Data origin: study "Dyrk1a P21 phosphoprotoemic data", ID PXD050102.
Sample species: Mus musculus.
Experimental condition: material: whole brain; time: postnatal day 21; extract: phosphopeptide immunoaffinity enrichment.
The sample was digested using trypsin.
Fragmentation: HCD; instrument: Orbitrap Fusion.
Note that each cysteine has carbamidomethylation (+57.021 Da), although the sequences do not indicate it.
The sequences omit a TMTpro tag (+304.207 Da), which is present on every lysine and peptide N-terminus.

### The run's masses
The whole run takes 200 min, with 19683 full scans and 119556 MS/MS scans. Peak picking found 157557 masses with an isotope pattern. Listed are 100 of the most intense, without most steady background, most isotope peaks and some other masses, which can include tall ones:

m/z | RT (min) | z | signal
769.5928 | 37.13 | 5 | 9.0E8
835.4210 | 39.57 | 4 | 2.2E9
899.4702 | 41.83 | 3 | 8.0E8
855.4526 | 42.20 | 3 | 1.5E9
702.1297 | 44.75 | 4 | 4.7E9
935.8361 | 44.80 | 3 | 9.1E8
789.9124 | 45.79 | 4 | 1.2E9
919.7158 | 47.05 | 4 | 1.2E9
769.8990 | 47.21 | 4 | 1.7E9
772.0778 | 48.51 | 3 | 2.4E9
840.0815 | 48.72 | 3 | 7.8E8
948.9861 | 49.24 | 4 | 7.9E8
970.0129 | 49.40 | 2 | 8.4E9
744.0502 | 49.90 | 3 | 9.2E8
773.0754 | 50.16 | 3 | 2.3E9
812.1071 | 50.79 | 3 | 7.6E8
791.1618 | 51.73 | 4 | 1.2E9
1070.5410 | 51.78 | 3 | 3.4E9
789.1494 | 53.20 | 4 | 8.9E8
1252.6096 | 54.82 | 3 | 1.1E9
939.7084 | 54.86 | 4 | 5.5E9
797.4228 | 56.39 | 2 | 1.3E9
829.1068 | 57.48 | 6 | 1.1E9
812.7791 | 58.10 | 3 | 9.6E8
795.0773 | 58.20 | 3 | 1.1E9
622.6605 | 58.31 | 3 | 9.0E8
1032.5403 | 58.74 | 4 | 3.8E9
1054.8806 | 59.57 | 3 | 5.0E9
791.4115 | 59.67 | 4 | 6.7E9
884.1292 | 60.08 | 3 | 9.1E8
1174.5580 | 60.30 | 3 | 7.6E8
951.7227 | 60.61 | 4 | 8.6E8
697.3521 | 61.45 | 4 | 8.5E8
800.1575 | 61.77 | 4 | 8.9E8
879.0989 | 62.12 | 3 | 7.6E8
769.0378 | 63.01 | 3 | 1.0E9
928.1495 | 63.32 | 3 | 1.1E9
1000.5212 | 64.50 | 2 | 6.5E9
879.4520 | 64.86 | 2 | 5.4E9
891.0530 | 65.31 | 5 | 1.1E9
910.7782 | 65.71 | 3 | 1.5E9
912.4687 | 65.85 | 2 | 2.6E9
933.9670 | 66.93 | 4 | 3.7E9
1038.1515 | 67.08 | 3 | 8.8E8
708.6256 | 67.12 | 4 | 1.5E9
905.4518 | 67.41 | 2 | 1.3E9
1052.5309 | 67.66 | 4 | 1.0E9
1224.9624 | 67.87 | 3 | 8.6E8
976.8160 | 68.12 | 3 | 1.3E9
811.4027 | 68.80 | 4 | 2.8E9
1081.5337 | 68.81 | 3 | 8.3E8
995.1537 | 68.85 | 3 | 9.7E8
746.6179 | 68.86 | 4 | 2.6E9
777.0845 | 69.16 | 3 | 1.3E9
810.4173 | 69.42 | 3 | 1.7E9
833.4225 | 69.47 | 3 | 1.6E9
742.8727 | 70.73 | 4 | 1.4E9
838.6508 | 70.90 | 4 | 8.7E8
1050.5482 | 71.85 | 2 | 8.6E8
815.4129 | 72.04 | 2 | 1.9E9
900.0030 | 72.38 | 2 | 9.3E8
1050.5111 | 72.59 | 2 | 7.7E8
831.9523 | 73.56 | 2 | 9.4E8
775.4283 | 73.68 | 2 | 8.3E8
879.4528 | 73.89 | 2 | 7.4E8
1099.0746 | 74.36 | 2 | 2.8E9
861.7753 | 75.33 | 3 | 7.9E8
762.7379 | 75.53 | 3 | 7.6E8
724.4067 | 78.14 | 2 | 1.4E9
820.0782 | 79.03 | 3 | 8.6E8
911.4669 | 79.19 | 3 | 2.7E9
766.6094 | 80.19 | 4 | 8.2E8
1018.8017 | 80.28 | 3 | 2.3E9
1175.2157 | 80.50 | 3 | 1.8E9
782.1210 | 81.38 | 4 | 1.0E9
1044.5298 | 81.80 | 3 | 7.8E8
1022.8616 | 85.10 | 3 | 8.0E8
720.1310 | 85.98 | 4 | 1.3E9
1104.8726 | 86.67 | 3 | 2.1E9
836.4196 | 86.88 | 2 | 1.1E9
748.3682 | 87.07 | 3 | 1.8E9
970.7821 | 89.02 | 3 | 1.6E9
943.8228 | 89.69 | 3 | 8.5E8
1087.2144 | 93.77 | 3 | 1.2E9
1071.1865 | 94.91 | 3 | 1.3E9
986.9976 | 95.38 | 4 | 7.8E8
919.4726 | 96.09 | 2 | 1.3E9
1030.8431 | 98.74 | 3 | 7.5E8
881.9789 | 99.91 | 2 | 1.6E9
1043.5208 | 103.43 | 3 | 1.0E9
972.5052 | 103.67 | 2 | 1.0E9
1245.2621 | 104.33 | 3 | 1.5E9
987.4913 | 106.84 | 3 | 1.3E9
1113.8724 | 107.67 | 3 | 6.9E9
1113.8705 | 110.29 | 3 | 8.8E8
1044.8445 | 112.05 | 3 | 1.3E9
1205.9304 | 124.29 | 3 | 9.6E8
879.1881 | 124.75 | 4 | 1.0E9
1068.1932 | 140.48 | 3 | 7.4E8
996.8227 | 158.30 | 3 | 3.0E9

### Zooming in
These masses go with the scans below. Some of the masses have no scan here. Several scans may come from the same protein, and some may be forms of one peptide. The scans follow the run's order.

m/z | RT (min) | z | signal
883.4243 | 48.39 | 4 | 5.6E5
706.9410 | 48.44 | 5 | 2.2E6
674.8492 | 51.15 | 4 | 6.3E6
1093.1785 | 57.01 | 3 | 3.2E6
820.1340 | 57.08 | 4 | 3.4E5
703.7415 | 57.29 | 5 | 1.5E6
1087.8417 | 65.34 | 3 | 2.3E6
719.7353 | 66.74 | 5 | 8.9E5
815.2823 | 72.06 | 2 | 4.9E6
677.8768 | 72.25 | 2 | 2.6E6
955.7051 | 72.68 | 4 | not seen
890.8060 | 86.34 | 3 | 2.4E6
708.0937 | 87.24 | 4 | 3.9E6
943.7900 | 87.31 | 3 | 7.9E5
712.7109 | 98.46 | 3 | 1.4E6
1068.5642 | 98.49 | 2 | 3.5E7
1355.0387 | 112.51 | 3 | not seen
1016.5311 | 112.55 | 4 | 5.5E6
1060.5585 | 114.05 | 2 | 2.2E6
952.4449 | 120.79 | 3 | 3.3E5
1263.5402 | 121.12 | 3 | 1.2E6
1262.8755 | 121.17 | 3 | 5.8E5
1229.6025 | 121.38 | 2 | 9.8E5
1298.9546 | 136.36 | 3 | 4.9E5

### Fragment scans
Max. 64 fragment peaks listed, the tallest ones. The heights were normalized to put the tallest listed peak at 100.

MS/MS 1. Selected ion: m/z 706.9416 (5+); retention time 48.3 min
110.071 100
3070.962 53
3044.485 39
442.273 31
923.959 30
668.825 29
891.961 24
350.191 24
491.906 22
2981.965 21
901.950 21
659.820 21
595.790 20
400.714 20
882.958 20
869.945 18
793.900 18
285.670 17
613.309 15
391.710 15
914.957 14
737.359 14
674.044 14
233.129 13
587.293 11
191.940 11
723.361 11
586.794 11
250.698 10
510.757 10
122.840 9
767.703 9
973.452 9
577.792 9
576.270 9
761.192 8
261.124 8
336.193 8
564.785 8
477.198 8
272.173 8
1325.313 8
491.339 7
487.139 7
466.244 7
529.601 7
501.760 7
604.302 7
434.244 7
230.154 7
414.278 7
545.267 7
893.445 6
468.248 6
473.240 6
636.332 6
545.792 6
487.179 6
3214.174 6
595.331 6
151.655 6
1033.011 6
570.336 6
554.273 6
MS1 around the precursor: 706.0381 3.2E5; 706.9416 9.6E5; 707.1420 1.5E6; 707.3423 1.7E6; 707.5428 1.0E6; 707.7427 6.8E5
Assignments: 110.07 -> immonium H, 442.27 -> b1, 923.96 -> b13^2, 668.83 -> b9^2, 350.19 -> b3^2, 491.91 -> b10^3, 659.82 -> b9-H2O^2, 595.79 -> b8-H2O^2, 400.71 -> b4^2, 793.90 -> b11^2, 285.67 -> b2^2, 391.71 -> b4-H2O^2, 914.96 -> b13-H2O^2, 737.36 -> b10^2, 233.13 -> int(PY-CO), 587.29 -> y11-H3PO4^2 M+1, 586.79 -> y11-H3PO4^2, 510.76 -> b6^2, 576.27 -> int(PYSEV), 261.12 -> int(PY), 477.20 -> int(PYSE), 272.17 -> y2, 466.24 -> y8^2, 529.60 -> b11^3, 501.76 -> y9^2, 434.24 -> y8-CH4SO^2, 414.28 -> a1, 473.24 -> b5-H2O^2, 636.33 -> y12-H3PO4^2, 570.34 -> b2, 554.27 -> b7^2
Interpretation: HQETYGSTQHLPYSEVVT[Phospho]SAPGTM[Oxidation]TRPR (prob. 50%) / HQETYGSTQHLPYSEVVTS[Phospho]APGTM[Oxidation]TRPR (prob. 45%)
Localization is not certain.

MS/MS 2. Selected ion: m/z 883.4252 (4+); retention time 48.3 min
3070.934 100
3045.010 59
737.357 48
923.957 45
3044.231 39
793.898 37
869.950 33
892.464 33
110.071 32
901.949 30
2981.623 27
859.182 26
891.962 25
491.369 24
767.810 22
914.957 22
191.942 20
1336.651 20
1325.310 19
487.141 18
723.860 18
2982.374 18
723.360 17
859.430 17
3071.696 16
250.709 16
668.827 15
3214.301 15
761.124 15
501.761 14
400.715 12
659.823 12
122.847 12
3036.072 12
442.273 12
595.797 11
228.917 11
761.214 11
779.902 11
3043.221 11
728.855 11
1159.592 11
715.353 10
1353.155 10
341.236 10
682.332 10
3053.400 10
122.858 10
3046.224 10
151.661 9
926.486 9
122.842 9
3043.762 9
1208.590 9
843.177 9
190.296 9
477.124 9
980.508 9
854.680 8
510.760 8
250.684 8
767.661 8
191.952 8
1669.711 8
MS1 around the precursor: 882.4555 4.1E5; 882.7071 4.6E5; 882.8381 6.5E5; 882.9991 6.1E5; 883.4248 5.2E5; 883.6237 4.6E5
Assignments: 737.36 -> b10^2, 923.96 -> b13^2, 793.90 -> b11^2, 110.07 -> immonium H, 914.96 -> b13-H2O^2, 1336.65 -> b9, 668.83 -> b9^2, 501.76 -> y9^2, 400.72 -> b4^2, 659.82 -> b9-H2O^2, 442.27 -> b1, 595.80 -> y11^2, 1208.59 -> b8, 980.51 -> y18-H3PO4^2, 510.76 -> b6^2
Interpretation: HQETYGSTQHLPYS[Phospho]EVVTSAPGTM[Oxidation]TRPR (prob. 50%) / HQETYGSTQHLPYSEVVTS[Phospho]APGTM[Oxidation]TRPR (prob. 20%) / HQETYGSTQHLPY[Phospho]SEVVTSAPGTM[Oxidation]TRPR (prob. 10%) / HQETYGSTQHLPYSEVVT[Phospho]SAPGTM[Oxidation]TRPR (prob. 5%)
Localization is not certain.

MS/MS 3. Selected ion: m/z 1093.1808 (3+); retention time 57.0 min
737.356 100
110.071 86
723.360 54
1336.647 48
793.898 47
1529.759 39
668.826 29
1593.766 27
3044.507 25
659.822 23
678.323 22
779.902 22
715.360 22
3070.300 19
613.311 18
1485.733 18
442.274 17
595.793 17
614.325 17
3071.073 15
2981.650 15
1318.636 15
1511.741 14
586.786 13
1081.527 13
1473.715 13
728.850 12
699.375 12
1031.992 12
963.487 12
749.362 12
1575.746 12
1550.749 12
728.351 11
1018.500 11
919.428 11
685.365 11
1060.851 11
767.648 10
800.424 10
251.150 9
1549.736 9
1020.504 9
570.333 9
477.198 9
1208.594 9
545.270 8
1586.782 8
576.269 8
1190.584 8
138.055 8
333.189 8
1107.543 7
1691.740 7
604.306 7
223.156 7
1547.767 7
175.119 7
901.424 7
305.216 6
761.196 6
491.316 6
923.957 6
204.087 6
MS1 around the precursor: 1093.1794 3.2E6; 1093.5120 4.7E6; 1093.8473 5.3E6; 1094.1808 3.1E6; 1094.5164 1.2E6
Assignments: 737.36 -> b10^2, 110.07 -> immonium H, 1336.65 -> b9, 793.90 -> b11^2, 668.83 -> b9^2, 1593.77 -> y15-H3PO4, 659.82 -> b9-H2O^2, 678.32 -> y6, 442.27 -> b1, 595.79 -> b8-H2O^2, 614.33 -> y6-CH4SO, 1318.64 -> b9-H2O, 1081.53 -> b16^2, 1473.72 -> b10, 728.85 -> b10-NH3^2, 699.38 -> b3, 1031.99 -> b15^2, 963.49 -> b5, 749.36 -> y7, 728.35 -> b10-H2O^2, 1018.50 -> y10-H3PO4, 919.43 -> y9-H3PO4, 685.37 -> y7-CH4SO, 800.42 -> b4, 251.15 -> int(HL), 1020.50 -> b6, 570.33 -> b2, 477.20 -> int(PYSE), 1208.59 -> b8, 545.27 -> b7-H2O^2, 1586.78 -> b11, 576.27 -> int(PYSEV), 1190.58 -> b8-H2O, 1107.54 -> b7, 1691.74 -> y15, 223.16 -> int(HL-CO), 175.12 -> y1, 305.22 -> cleaved tag, 923.96 -> b13^2
Interpretation: HQETYGSTQHLPYSEVVTS[Phospho]APGTM[Oxidation]TR (prob. 75%) / HQETYGSTQHLPYSEVVT[Phospho]SAPGTM[Oxidation]TR (prob. 20%)
Localization is not certain.

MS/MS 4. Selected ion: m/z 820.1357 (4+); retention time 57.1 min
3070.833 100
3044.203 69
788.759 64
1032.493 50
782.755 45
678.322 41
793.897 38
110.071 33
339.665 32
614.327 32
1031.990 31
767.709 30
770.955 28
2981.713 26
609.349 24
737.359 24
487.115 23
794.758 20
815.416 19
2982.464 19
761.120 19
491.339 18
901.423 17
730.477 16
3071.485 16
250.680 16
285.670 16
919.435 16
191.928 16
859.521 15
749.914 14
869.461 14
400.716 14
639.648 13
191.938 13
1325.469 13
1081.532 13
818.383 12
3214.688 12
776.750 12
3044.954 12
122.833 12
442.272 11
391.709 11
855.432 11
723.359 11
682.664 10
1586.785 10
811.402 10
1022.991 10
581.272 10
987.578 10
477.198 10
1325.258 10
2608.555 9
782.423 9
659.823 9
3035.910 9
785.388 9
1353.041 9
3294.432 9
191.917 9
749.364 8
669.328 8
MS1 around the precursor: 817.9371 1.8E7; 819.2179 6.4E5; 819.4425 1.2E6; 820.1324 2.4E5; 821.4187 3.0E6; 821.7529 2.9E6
Assignments: 1032.49 -> b15^2 M+1, 678.32 -> y6, 793.90 -> b11^2, 110.07 -> immonium H, 339.67 -> y6^2, 614.33 -> y6-CH4SO, 1031.99 -> b15^2, 737.36 -> b10^2, 285.67 -> b2^2, 919.44 -> y9-H3PO4, 400.72 -> b4^2, 1081.53 -> b16^2, 818.38 -> y8-H3PO4, 442.27 -> b1, 391.71 -> b4-H2O^2, 1586.79 -> b11, 1022.99 -> b15-H2O^2, 581.27 -> y5, 477.20 -> int(PYSE), 782.42 -> b4-H2O, 659.82 -> b9-H2O^2, 785.39 -> b11-NH3^2, 749.36 -> y7
Interpretation: HQETYGSTQHLPYSEVVTS[Phospho]APGTM[Oxidation]TR (prob. 85%)

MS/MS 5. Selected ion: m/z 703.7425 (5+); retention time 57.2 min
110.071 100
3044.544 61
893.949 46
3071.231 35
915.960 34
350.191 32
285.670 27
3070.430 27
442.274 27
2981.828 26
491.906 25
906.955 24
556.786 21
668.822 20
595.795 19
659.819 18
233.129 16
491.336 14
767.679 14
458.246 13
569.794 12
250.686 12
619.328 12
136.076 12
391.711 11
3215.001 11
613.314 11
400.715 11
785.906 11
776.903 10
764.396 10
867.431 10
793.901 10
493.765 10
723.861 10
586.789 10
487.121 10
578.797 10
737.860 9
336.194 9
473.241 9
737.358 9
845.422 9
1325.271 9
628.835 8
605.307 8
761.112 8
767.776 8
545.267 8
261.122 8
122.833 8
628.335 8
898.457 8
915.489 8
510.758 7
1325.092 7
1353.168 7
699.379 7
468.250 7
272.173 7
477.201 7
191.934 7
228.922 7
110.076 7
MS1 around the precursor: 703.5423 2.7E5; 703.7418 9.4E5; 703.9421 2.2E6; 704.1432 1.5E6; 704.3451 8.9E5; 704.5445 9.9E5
Compared with scan 4, this peptide measures about 237.16 Da heavier. The peaks in common include scan 4's b1, b2^2, b4^2, b10^2 and b11^2. Moved by the same mass, divided by the ion's charge: scan 4's y6 to 915.49 (y8 here), y6^2 to 458.25 (y8^2 here).
Assignments: 110.07 -> immonium H, 915.96 -> y17-H3PO4^2, 350.19 -> b3^2, 285.67 -> b2^2, 442.27 -> b1, 491.91 -> b10^3, 668.82 -> b9^2, 595.80 -> b8-H2O^2, 659.82 -> b9-H2O^2, 233.13 -> int(PY-CO), 458.25 -> y8^2, 136.08 -> immonium Y, 391.71 -> b4-H2O^2, 400.72 -> b4^2, 785.91 -> y15-H3PO4^2, 867.43 -> y16-H3PO4^2, 793.90 -> b11^2, 493.77 -> y9^2, 578.80 -> y11-H3PO4^2, 737.86 -> b10^2 M+1, 473.24 -> b5-H2O^2, 737.36 -> b10^2, 628.84 -> y12-H3PO4^2 M+1, 545.27 -> b7-H2O^2, 261.12 -> int(PY), 628.34 -> y12-H3PO4^2, 898.46 -> y8-NH3, 915.49 -> y8, 510.76 -> b6^2, 699.38 -> b3, 272.17 -> y2, 477.20 -> int(PYSE)
Interpretation: HQETYGSTQHLPYSEVVTS[Phospho]APGTMTRPR (prob. 65%) / HQETYGSTQHLPYSEVVT[Phospho]SAPGTMTRPR (prob. 30%)
Localization is not certain.

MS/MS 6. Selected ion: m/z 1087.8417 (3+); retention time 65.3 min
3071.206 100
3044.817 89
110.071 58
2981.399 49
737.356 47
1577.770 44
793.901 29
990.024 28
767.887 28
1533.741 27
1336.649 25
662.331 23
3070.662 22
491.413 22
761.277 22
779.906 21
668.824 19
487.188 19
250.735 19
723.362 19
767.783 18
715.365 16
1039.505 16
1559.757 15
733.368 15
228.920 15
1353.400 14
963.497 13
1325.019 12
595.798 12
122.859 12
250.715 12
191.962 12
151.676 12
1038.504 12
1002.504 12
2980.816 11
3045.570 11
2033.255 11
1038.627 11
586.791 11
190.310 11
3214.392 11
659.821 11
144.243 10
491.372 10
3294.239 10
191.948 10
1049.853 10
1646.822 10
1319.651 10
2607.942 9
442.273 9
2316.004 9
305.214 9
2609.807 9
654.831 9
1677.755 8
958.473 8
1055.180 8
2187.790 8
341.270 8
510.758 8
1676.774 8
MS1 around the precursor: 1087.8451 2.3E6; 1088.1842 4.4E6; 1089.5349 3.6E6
Compared with scan 4, the neutral mass is about 16.01 Da lighter. The peaks in common include scan 4's b1, b10^2 and b11^2. Moved by the same mass: that scan's y7 to 733.37.
Assignments: 110.07 -> immonium H, 737.36 -> b10^2, 1577.77 -> y15-H3PO4, 793.90 -> b11^2, 1336.65 -> b9, 662.33 -> y6, 668.82 -> b9^2, 715.37 -> y7-H2O, 733.37 -> y7, 595.80 -> b8-H2O^2, 1002.50 -> b6-H2O, 659.82 -> b9-H2O^2, 442.27 -> b1, 305.21 -> cleaved tag, 958.47 -> b14-H2O^2, 1055.18 -> precursor-H3PO4^3, 510.76 -> b6^2
Interpretation: HQETYGSTQHLPYSEVVTS[Phospho]APGTMTR (prob. 65%) / HQETYGSTQHLPYSEVVT[Phospho]SAPGTMTR (prob. 15%) / HQETYGSTQHLPYS[Phospho]EVVTSAPGTMTR (prob. 5%)
Localization is not certain.

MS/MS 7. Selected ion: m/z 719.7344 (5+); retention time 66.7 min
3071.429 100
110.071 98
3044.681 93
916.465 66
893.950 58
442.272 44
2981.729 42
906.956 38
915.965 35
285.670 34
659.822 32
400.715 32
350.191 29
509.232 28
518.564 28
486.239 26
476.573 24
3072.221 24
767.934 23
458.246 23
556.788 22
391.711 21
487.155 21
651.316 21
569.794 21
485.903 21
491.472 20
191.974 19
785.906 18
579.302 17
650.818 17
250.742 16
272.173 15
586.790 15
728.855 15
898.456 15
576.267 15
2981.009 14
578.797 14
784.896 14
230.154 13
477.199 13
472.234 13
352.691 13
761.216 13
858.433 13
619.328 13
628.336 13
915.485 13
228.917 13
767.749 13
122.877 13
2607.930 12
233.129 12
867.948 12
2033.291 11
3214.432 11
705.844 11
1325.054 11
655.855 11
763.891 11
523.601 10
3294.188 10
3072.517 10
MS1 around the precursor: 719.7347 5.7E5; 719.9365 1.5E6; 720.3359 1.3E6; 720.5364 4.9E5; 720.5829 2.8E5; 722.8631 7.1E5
Assignments: 110.07 -> immonium H, 916.47 -> y17-H3PO4^2 M+1, 442.27 -> b1, 915.97 -> y17-H3PO4^2, 285.67 -> b2^2, 659.82 -> b9-H3PO4^2, 400.72 -> y7-H2O^2, 350.19 -> b3^2, 518.56 -> b10^3, 458.25 -> y8^2, 391.71 -> b4-H3PO4^2, 785.91 -> y15-H3PO4^2, 579.30 -> y11-H3PO4^2 M+1, 272.17 -> y2, 898.46 -> y8-NH3, 576.27 -> int(PYSEV), 578.80 -> y11-H3PO4^2, 784.90 -> b11-H3PO4^2, 477.20 -> int(PYSE), 628.34 -> y12-H3PO4^2, 915.49 -> y8
Interpretation: HQET[Phospho]YGSTQHLPYSEVVTS[Phospho]APGTMTRPR (prob. 30%) / HQET[Phospho]YGSTQHLPYSEVVT[Phospho]SAPGTMTRPR (prob. 20%) / HQETYGS[Phospho]TQHLPYSEVVTS[Phospho]APGTMTRPR (prob. 15%) / HQETYGS[Phospho]TQHLPYSEVVT[Phospho]SAPGTMTRPR (prob. 10%)
Localization is not certain.

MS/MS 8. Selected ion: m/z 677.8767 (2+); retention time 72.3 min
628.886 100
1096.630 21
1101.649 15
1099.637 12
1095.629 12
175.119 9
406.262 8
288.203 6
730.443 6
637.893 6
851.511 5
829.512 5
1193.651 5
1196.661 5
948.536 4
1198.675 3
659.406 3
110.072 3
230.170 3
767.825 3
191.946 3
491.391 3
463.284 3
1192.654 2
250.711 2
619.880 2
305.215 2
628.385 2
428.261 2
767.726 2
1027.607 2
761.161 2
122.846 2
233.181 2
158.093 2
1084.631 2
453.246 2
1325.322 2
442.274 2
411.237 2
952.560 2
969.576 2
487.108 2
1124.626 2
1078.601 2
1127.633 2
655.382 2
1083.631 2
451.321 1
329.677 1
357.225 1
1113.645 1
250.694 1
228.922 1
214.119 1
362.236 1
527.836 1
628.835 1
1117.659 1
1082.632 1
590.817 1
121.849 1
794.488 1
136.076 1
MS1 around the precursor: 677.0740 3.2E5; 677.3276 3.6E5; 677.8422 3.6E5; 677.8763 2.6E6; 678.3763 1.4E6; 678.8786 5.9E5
Assignments: 628.89 -> precursor-H3PO4^2, 175.12 -> y1, 406.26 -> b1, 288.20 -> y2, 730.44 -> b5, 851.51 -> y9-H3PO4, 829.51 -> b6, 659.41 -> b4, 463.28 -> b2, 305.22 -> cleaved tag, 428.26 -> y4-H3PO4, 158.09 -> y1-NH3, 969.58 -> b8-H3PO4, 357.23 -> y3-H3PO4, 794.49 -> y8-H3PO4
Interpretation: TGPVAVAS[Phospho]LR (prob. 99%)

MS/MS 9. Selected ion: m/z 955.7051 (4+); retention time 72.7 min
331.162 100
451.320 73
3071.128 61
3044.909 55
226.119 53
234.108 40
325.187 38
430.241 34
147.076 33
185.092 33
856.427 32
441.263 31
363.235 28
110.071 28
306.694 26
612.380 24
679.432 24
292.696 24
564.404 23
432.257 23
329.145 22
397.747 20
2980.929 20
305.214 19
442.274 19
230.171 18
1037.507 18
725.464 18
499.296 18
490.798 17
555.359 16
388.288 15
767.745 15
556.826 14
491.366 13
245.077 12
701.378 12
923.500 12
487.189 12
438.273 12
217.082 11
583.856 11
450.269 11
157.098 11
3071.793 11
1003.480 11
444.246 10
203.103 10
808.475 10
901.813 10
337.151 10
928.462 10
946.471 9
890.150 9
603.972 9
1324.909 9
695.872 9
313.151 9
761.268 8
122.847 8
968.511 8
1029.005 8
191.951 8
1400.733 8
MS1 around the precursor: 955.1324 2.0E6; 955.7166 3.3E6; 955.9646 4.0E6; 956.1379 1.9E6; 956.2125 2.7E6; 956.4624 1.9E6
Assignments: 430.24 -> y4, 441.26 -> b6-H2O^2, 363.24 -> b4^2, 110.07 -> immonium H, 306.69 -> b3^2, 612.38 -> b3, 397.75 -> b5-H2O^2, 305.21 -> cleaved tag, 442.27 -> b1, 1037.51 -> y17-H3PO4^2, 725.46 -> b4, 499.30 -> b2, 490.80 -> b7-H2O^2, 556.83 -> b8^2, 450.27 -> b6^2, 695.87 -> b10^2
Interpretation: HGILSSVNYDEEPDKEEDEGGNLSS[Phospho]PSAR (prob. 50%) / HGILS[Phospho]SVNYDEEPDKEEDEGGNLSSPSAR (prob. 15%) / HGILSSVNYDEEPDKEEDEGGNLS[Phospho]SPSAR (prob. 15%) / HGILSSVNY[Phospho]DEEPDKEEDEGGNLSSPSAR (prob. 5%)
Localization is not certain.

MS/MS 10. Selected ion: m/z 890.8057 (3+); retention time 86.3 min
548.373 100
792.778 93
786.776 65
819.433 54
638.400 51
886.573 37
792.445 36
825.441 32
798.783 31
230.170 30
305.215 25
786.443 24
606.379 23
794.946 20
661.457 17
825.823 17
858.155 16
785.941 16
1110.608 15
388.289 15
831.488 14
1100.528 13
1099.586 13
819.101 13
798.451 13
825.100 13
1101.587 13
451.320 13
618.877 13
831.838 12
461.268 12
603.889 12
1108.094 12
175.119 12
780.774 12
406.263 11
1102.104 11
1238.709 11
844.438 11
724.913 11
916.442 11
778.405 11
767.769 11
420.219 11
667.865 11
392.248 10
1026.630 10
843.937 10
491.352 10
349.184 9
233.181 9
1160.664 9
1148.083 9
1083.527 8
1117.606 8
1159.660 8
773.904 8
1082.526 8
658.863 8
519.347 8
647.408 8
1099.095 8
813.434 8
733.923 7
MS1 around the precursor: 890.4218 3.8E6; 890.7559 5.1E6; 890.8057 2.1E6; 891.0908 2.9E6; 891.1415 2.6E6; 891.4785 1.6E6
Assignments: 548.37 -> y2, 886.57 -> y5, 305.22 -> cleaved tag, 661.46 -> y3, 451.32 -> y1, 618.88 -> b6-H3PO4^2, 461.27 -> b2-H3PO4, 1238.71 -> y9-H3PO4, 844.44 -> b10-H3PO4^2 M+1, 724.91 -> b8-H3PO4^2, 667.87 -> b6^2, 392.25 -> b1, 1026.63 -> y7-H3PO4, 843.94 -> b10-H3PO4^2, 773.90 -> b8^2, 658.86 -> b6-H2O^2
Interpretation: SS[Phospho]IETKPDAS[Phospho]PQLPK (prob. 75%) / SSIET[Phospho]KPDAS[Phospho]PQLPK (prob. 20%)
Localization is not certain.

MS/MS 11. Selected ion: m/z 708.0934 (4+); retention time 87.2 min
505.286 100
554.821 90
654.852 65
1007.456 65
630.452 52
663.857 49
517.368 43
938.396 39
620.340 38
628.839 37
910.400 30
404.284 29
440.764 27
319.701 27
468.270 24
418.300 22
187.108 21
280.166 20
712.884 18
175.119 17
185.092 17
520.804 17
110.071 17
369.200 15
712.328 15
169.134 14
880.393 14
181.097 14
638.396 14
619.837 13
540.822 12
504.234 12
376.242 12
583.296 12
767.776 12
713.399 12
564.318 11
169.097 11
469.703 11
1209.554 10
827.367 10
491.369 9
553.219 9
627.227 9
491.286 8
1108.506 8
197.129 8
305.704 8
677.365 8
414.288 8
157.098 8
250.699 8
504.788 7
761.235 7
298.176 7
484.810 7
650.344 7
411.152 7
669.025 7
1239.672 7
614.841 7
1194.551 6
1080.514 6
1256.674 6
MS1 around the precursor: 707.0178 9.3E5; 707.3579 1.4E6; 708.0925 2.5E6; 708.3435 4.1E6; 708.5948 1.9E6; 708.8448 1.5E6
Assignments: 505.29 -> b6^2, 554.82 -> b7^2, 654.85 -> b9-H2O^2, 1007.46 -> y9-H3PO4, 663.86 -> b9^2, 620.34 -> b8^2, 910.40 -> y8-H3PO4, 404.28 -> b1, 440.76 -> b5^2, 319.70 -> b3^2, 468.27 -> y4, 280.17 -> int(PVT-H2O), 175.12 -> y1, 185.09 -> int(SP), 110.07 -> immonium H, 369.20 -> y3, 169.13 -> int(PV-CO), 638.40 -> b3, 504.23 -> y9-H3PO4^2, 376.24 -> b4^2, 583.30 -> y5, 1209.55 -> y11-H3PO4, 827.37 -> y7, 553.22 -> y9^2, 1108.51 -> y10-H3PO4, 197.13 -> int(PV), 157.10 -> int(VG), 298.18 -> int(PVT), 1239.67 -> b8
Interpretation: VPHLEEVMSPVTTPT[Phospho]DEDVGHR (prob. 99%)

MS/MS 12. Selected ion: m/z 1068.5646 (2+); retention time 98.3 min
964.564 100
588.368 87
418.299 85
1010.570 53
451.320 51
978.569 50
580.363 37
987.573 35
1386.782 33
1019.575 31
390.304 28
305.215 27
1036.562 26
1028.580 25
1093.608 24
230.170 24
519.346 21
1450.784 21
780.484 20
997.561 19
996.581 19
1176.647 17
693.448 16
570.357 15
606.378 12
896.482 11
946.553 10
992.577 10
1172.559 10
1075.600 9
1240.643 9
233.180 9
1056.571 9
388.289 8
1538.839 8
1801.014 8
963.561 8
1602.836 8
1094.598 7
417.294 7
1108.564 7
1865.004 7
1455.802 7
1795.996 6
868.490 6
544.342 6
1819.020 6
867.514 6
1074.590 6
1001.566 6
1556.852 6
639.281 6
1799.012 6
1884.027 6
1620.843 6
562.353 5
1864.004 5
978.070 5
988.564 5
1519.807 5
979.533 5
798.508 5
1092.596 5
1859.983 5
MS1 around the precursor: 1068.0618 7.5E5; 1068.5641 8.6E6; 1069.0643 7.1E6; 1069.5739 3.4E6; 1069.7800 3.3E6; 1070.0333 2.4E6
Assignments: 964.56 -> y6, 588.37 -> b3-H3PO4, 418.30 -> b1, 451.32 -> y1, 580.36 -> y2, 1386.78 -> y10-CH4SO, 1019.58 -> precursor-H3PO4^2, 390.30 -> a1, 305.22 -> cleaved tag, 1036.56 -> precursor-CH4SO^2, 1093.61 -> y7, 519.35 -> b2, 1450.78 -> y10, 780.48 -> y4, 1176.65 -> y8-CH4SO, 693.45 -> y3, 896.48 -> b5, 946.55 -> y6-H2O, 1172.56 -> b7, 1075.60 -> y7-H2O, 1240.64 -> y8, 1108.56 -> b7-CH4SO, 868.49 -> a5, 867.51 -> y5, 1074.59 -> b7-H3PO4, 1620.84 -> y12-H3PO4, 562.35 -> y2-H2O, 1519.81 -> y11-H3PO4, 798.51 -> b5-H3PO4
Interpretation: ITS[Phospho]PLM[Oxidation]EPSSIEK (prob. 99%)

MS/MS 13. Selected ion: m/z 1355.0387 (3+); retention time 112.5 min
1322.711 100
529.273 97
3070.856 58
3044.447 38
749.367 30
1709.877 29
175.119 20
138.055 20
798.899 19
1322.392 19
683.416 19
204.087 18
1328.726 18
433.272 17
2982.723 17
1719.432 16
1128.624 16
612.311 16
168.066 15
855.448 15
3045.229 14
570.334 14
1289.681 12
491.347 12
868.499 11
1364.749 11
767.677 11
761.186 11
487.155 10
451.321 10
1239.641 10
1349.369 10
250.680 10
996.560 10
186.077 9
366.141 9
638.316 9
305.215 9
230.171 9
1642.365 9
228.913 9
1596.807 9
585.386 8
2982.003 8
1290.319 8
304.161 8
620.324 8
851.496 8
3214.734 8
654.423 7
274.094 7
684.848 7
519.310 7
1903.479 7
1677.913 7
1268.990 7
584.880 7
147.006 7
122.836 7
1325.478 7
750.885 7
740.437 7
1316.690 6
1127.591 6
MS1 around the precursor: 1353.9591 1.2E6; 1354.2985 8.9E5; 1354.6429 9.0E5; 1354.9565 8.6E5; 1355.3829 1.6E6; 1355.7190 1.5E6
Assignments: 529.27 -> y4, 749.37 -> b11^2, 1709.88 -> b13, 175.12 -> y1, 798.90 -> b12^2, 683.42 -> b3, 433.27 -> b1, 1128.62 -> y20-H3PO4^2, 612.31 -> y5-H3PO4, 855.45 -> b13^2, 570.33 -> b2, 1289.68 -> y11-H3PO4, 868.50 -> b5, 1239.64 -> b9, 1349.37 -> precursor-NH3^3, 996.56 -> b6, 305.22 -> cleaved tag, 1596.81 -> b12, 304.16 -> y2, 620.32 -> b9^2, 851.50 -> y15-H3PO4^2, 684.85 -> b10^2, 750.89 -> y12^2, 740.44 -> b4
Interpretation: QHLGQQGADEEVIPVTQETVVLPIPVRDT[Phospho]PQER (prob. 98%)

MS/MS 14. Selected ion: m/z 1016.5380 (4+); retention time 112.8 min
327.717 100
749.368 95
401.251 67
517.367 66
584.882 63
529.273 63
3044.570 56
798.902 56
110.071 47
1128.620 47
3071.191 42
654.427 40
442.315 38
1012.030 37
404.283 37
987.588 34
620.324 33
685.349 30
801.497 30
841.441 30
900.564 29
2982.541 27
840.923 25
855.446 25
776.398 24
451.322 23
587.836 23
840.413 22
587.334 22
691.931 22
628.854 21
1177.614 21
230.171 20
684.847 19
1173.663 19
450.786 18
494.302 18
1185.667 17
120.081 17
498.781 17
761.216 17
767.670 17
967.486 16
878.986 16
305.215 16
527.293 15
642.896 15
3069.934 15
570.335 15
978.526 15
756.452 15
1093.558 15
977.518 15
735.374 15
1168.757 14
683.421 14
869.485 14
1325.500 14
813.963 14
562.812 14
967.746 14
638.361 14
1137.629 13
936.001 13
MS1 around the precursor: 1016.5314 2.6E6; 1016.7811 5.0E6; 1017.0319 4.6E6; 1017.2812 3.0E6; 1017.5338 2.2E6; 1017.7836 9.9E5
The same neutral mass as scan 13, in a different charge state and at about the same time. The peaks in common include scan 13's b2, b3, b9^2, b10^2, b11^2, b12^2, b13^2 and y4.
Assignments: 749.37 -> b11^2, 529.27 -> y4, 798.90 -> b12^2, 110.07 -> immonium H, 1128.62 -> y20-H3PO4^2, 1012.03 -> precursor-H2O^4, 620.32 -> b9^2, 685.35 -> b10^2 M+1, 841.44 -> y14-NH3^2, 855.45 -> b13^2, 1177.61 -> y20^2, 684.85 -> b10^2, 498.78 -> b6^2, 305.22 -> cleaved tag, 527.29 -> b7^2, 570.34 -> b2, 683.42 -> b3, 562.81 -> b8^2
Interpretation: QHLGQQGADEEVIPVTQETVVLPIPVRDT[Phospho]PQER (prob. 65%) / QHLGQQGADEEVIPVT[Phospho]QETVVLPIPVRDTPQER (prob. 10%) / QHLGQQGADEEVIPVTQET[Phospho]VVLPIPVRDTPQER (prob. 10%)
Localization is not certain.

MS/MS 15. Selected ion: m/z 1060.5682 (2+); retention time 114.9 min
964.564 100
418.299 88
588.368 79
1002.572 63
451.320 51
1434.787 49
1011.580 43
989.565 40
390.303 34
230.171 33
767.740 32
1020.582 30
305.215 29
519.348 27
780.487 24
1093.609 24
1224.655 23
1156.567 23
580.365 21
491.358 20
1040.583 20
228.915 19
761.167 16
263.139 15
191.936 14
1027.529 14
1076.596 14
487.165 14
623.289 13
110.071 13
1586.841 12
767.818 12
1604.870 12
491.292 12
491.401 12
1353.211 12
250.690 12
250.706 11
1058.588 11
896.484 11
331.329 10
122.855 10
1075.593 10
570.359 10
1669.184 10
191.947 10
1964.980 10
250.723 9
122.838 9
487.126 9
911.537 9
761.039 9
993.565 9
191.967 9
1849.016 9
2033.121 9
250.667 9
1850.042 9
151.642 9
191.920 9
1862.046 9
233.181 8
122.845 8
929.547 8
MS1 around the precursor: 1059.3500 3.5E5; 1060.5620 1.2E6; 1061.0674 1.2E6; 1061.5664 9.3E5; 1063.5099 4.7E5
Compared with scan 12, the neutral mass is about 15.99 Da lighter. Shared peaks include scan 12's b1, b2, b5, y1, y2, y4, y6 and y7. Moved by the same mass: scan 12's b7 to 1156.57, y8 to 1224.66, y10 to 1434.79.
Assignments: 964.56 -> y6, 418.30 -> b1, 588.37 -> b3-H3PO4, 451.32 -> y1, 1434.79 -> y10, 1011.58 -> precursor-H3PO4^2, 390.30 -> a1, 305.22 -> cleaved tag, 519.35 -> b2, 780.49 -> y4, 1093.61 -> y7, 1224.66 -> y8, 1156.57 -> b7, 580.37 -> y2, 491.36 -> a2, 1027.53 -> b6, 1604.87 -> y12-H3PO4, 1058.59 -> b7-H3PO4, 896.48 -> b5, 1075.59 -> y7-H2O, 929.55 -> b6-H3PO4
Interpretation: ITS[Phospho]PLMEPSSIEK (prob. 99%)

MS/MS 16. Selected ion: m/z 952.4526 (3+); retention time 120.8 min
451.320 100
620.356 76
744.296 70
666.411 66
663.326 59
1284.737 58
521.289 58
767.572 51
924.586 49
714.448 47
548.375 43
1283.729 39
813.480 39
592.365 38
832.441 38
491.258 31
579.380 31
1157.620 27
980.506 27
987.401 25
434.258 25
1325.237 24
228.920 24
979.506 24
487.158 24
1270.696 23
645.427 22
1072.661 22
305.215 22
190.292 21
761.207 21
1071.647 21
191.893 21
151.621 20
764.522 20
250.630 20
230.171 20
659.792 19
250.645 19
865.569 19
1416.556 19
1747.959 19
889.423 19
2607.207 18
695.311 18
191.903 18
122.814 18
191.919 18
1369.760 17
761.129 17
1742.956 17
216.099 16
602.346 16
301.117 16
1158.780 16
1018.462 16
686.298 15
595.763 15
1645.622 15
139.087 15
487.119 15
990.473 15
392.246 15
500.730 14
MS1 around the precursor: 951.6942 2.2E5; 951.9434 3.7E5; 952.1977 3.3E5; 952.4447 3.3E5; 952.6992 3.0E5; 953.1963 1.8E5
Assignments: 451.32 -> y1, 666.41 -> y3, 663.33 -> b4-H3PO4, 813.48 -> y4, 579.38 -> y2, 1157.62 -> y7, 987.40 -> b6, 1270.70 -> y8, 305.22 -> cleaved tag, 889.42 -> b6-H3PO4, 1369.76 -> y9, 301.12 -> int(ENG), 1018.46 -> b7-H3PO4, 392.25 -> b1
Interpretation: SDSS[Phospho]PEENGQAVLENTFSQK (prob. 75%) / SDS[Phospho]SPEENGQAVLENTFSQK (prob. 25%)
Localization is not certain.

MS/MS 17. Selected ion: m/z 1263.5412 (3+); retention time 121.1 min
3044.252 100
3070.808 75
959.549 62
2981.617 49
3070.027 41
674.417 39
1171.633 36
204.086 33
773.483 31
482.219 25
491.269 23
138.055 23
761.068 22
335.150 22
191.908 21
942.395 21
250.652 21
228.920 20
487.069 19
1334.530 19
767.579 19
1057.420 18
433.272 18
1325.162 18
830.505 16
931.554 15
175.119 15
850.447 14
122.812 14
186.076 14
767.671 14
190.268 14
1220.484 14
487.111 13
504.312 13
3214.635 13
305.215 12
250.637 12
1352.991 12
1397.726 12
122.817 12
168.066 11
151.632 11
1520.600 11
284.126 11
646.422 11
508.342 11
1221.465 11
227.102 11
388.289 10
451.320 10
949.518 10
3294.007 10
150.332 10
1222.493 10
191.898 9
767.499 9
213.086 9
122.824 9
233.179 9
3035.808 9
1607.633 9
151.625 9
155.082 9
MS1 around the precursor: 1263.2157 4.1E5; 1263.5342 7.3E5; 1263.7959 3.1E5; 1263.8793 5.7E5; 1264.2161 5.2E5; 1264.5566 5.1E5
Assignments: 959.55 -> b7, 674.42 -> b4, 1171.63 -> b9, 773.48 -> b5, 482.22 -> y3, 335.15 -> y2, 942.40 -> y7, 1334.53 -> y10, 1057.42 -> y8, 433.27 -> b1, 830.51 -> b6, 931.55 -> a7, 175.12 -> y1, 1220.48 -> y9, 504.31 -> b2, 305.22 -> cleaved tag, 1397.73 -> b11, 1520.60 -> y11, 284.13 -> int(GEP), 646.42 -> a4, 1607.63 -> y12
Interpretation: QAGLVGEPDPEGSS[Phospho]PGTSESWNYDSNCVFCR picked at isotope +2 (prob. 55%) / QAGLVGEPDPEGS[Phospho]SPGTSESWNYDSNCVFCR picked at isotope +2 (prob. 20%) / QAGLVGEPDPEGSSPGTS[Phospho]ESWNYDSNCVFCR picked at isotope +2 (prob. 10%) / QAGLVGEPDPEGSSPGT[Phospho]SESWNYDSNCVFCR picked at isotope +2 (prob. 5%)
Localization is not certain.

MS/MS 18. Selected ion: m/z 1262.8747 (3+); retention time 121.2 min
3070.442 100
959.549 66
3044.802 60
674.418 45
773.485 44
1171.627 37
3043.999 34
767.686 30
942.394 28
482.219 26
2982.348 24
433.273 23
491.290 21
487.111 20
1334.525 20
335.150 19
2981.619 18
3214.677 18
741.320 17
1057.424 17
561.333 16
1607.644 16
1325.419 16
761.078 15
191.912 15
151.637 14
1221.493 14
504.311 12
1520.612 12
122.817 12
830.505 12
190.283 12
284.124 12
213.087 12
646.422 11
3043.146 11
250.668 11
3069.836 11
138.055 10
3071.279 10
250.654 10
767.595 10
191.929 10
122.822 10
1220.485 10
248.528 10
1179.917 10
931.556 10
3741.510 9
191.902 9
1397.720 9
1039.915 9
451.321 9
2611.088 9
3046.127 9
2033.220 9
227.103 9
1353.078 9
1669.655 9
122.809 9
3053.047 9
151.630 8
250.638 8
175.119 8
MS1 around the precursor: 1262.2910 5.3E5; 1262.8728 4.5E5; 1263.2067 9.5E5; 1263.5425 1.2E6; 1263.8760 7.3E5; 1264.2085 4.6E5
Assignments: 959.55 -> b7, 674.42 -> b4, 773.49 -> b5, 1171.63 -> b9, 942.39 -> y7, 482.22 -> y3, 433.27 -> b1, 1334.53 -> y10, 335.15 -> y2, 741.32 -> y5, 1057.42 -> y8, 561.33 -> b3, 1607.64 -> y12, 1221.49 -> y9 M+1, 504.31 -> b2, 1520.61 -> y11, 830.51 -> b6, 284.12 -> int(GEP), 646.42 -> a4, 1220.49 -> y9, 931.56 -> a7, 1397.72 -> b11, 1039.92 -> y17^2, 175.12 -> y1
Interpretation: QAGLVGEPDPEGSS[Phospho]PGTSESWNYDSNCVFCR (prob. 75%) / QAGLVGEPDPEGS[Phospho]SPGTSESWNYDSNCVFCR (prob. 20%)
Localization is not certain.

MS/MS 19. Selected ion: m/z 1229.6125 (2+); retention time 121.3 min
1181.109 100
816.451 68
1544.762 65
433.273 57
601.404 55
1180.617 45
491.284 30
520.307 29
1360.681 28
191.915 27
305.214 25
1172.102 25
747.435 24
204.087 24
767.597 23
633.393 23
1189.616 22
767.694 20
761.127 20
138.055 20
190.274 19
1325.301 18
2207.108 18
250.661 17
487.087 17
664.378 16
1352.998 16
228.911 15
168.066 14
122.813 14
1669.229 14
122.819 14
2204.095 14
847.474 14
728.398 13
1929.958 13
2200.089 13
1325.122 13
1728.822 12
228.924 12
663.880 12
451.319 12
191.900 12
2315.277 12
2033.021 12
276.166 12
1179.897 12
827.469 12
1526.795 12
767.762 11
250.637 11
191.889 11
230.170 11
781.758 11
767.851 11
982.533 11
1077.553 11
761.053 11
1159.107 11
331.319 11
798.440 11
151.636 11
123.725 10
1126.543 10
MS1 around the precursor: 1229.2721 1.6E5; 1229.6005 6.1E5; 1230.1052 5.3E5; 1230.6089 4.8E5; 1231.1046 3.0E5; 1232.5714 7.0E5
Assignments: 1181.11 -> precursor-H3PO4^2 M+1, 816.45 -> b5-H3PO4, 1544.76 -> y14, 433.27 -> b1, 601.40 -> y5, 1180.62 -> precursor-H3PO4^2, 520.31 -> b2, 1360.68 -> y12, 305.21 -> cleaved tag, 747.44 -> b4, 633.39 -> b3, 847.47 -> y7, 276.17 -> y2, 1077.55 -> y9
Interpretation: QSLNS[Phospho]PSPGETEMDLLVTR (prob. 90%)

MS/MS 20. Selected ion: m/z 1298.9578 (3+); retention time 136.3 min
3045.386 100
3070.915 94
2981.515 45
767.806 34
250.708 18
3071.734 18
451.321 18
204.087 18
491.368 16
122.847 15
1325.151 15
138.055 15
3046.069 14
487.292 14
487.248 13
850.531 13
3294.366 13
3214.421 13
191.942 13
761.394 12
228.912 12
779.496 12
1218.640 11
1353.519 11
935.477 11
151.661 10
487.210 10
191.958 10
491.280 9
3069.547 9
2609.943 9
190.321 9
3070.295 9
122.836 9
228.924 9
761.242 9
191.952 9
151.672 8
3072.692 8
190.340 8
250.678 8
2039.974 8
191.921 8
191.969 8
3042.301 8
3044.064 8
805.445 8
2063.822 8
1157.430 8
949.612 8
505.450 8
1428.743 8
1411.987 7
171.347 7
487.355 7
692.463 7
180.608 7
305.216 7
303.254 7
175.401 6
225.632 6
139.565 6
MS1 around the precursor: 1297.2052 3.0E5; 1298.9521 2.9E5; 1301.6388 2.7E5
Assignments: 451.32 -> y1, 850.53 -> y5, 779.50 -> y4, 1218.64 -> b9-H3PO4, 935.48 -> b6, 805.45 -> y12^2, 692.46 -> y3, 305.22 -> cleaved tag
Interpretation: NETASQTS[Phospho]LPDVNNEGDQAVMEETVASLQK picked at isotope +1 (prob. 35%) / NETASQT[Phospho]SLPDVNNEGDQAVMEETVASLQK picked at isotope +1 (prob. 30%) / NETASQT[Phospho]SLPDVN[Deamidated]NEGDQAVMEETVASLQK (prob. 10%) / NETASQT[Phospho]SLPDVNN[Deamidated]EGDQAVMEETVASLQK (prob. 10%)

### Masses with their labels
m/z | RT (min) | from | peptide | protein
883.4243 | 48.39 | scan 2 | HQETYGSTQHLPYS[Phospho]EVVTSAPGTM[Oxidation]TRPR (site uncertain) | RIKEN cDNA D430041D05 gene (A0A2R8VKG2)
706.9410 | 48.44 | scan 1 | HQETYGSTQHLPYSEVVT[Phospho]SAPGTM[Oxidation]TRPR (site uncertain) | RIKEN cDNA D430041D05 gene (A0A2R8VKG2)
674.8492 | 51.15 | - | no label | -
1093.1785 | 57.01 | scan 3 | HQETYGSTQHLPYSEVVTS[Phospho]APGTM[Oxidation]TR (site uncertain) | RIKEN cDNA D430041D05 gene (A0A2R8VKG2)
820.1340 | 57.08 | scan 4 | HQETYGSTQHLPYSEVVTS[Phospho]APGTM[Oxidation]TR | RIKEN cDNA D430041D05 gene (A0A2R8VKG2)
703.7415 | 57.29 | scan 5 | HQETYGSTQHLPYSEVVTS[Phospho]APGTMTRPR (site uncertain) | RIKEN cDNA D430041D05 gene (A0A2R8VKG2)
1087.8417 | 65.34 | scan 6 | HQETYGSTQHLPYSEVVTS[Phospho]APGTMTR (site uncertain) | RIKEN cDNA D430041D05 gene (A0A2R8VKG2)
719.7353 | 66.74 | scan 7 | HQET[Phospho]YGSTQHLPYSEVVTS[Phospho]APGTMTRPR (only a guess) | RIKEN cDNA D430041D05 gene (A0A2R8VKG2), if the peptide is right
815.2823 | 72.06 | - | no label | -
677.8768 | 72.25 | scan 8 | TGPVAVAS[Phospho]LR | RIKEN cDNA D430041D05 gene (A0A2R8VKG2)
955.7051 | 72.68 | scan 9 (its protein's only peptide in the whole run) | HGILSSVNYDEEPDKEEDEGGNLSS[Phospho]PSAR (site uncertain) | Tulp3 (rests on one peptide)
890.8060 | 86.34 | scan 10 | SS[Phospho]IETKPDAS[Phospho]PQLPK (site uncertain) | Gramd1b
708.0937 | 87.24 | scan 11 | VPHLEEVMSPVTTPT[Phospho]DEDVGHR | Gramd1b
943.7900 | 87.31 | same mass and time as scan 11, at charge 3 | VPHLEEVMSPVTTPT[Phospho]DEDVGHR | Gramd1b
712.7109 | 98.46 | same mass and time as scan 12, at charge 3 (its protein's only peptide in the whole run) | ITS[Phospho]PLM[Oxidation]EPSSIEK | Psma5 (rests on one peptide)
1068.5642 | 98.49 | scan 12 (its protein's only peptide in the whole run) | ITS[Phospho]PLM[Oxidation]EPSSIEK | Psma5 (rests on one peptide)
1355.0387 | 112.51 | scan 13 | QHLGQQGADEEVIPVTQETVVLPIPVRDT[Phospho]PQER | RIKEN cDNA D430041D05 gene (A0A2R8VKG2)
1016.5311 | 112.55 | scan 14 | QHLGQQGADEEVIPVTQETVVLPIPVRDT[Phospho]PQER (site uncertain) | RIKEN cDNA D430041D05 gene (A0A2R8VKG2)
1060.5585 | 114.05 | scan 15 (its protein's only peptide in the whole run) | ITS[Phospho]PLMEPSSIEK | Psma5 (rests on one peptide)
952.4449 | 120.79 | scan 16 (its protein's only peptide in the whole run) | SDSS[Phospho]PEENGQAVLENTFSQK (site uncertain) | Golgb1 (rests on one peptide)
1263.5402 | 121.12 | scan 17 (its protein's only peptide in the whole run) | QAGLVGEPDPEGSS[Phospho]PGTSESWNYDSNCVFCR picked at isotope +2 (site uncertain) | Hint3 (rests on one peptide)
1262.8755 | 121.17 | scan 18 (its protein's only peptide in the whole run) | QAGLVGEPDPEGSS[Phospho]PGTSESWNYDSNCVFCR (site uncertain) | Hint3 (rests on one peptide)
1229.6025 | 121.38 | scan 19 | QSLNS[Phospho]PSPGETEMDLLVTR | RIKEN cDNA D430041D05 gene (A0A2R8VKG2)
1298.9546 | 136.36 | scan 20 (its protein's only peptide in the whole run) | NETASQTS[Phospho]LPDVNNEGDQAVMEETVASLQK picked at isotope +1 (only a guess) | Golgb1, if the peptide is right (rests on one peptide)

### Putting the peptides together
- Scans 1, 2, 3, 4, 5, 6, 8, 13, 14 and 19: 5 peptides of RIKEN cDNA D430041D05 gene (D430041D05Rik, A0A2R8VKG2). These scans cover residues 1486-1518, 1725-1743, 1825-1852 and 1896-1905 of its 2099 residues. Scan 7 may belong here too.
- Scans 10 and 11: 2 peptides of Protein Aster-B (Gramd1b, Q80TI0). These scans cover residues 265-279 and 573-594 of its 738 residues.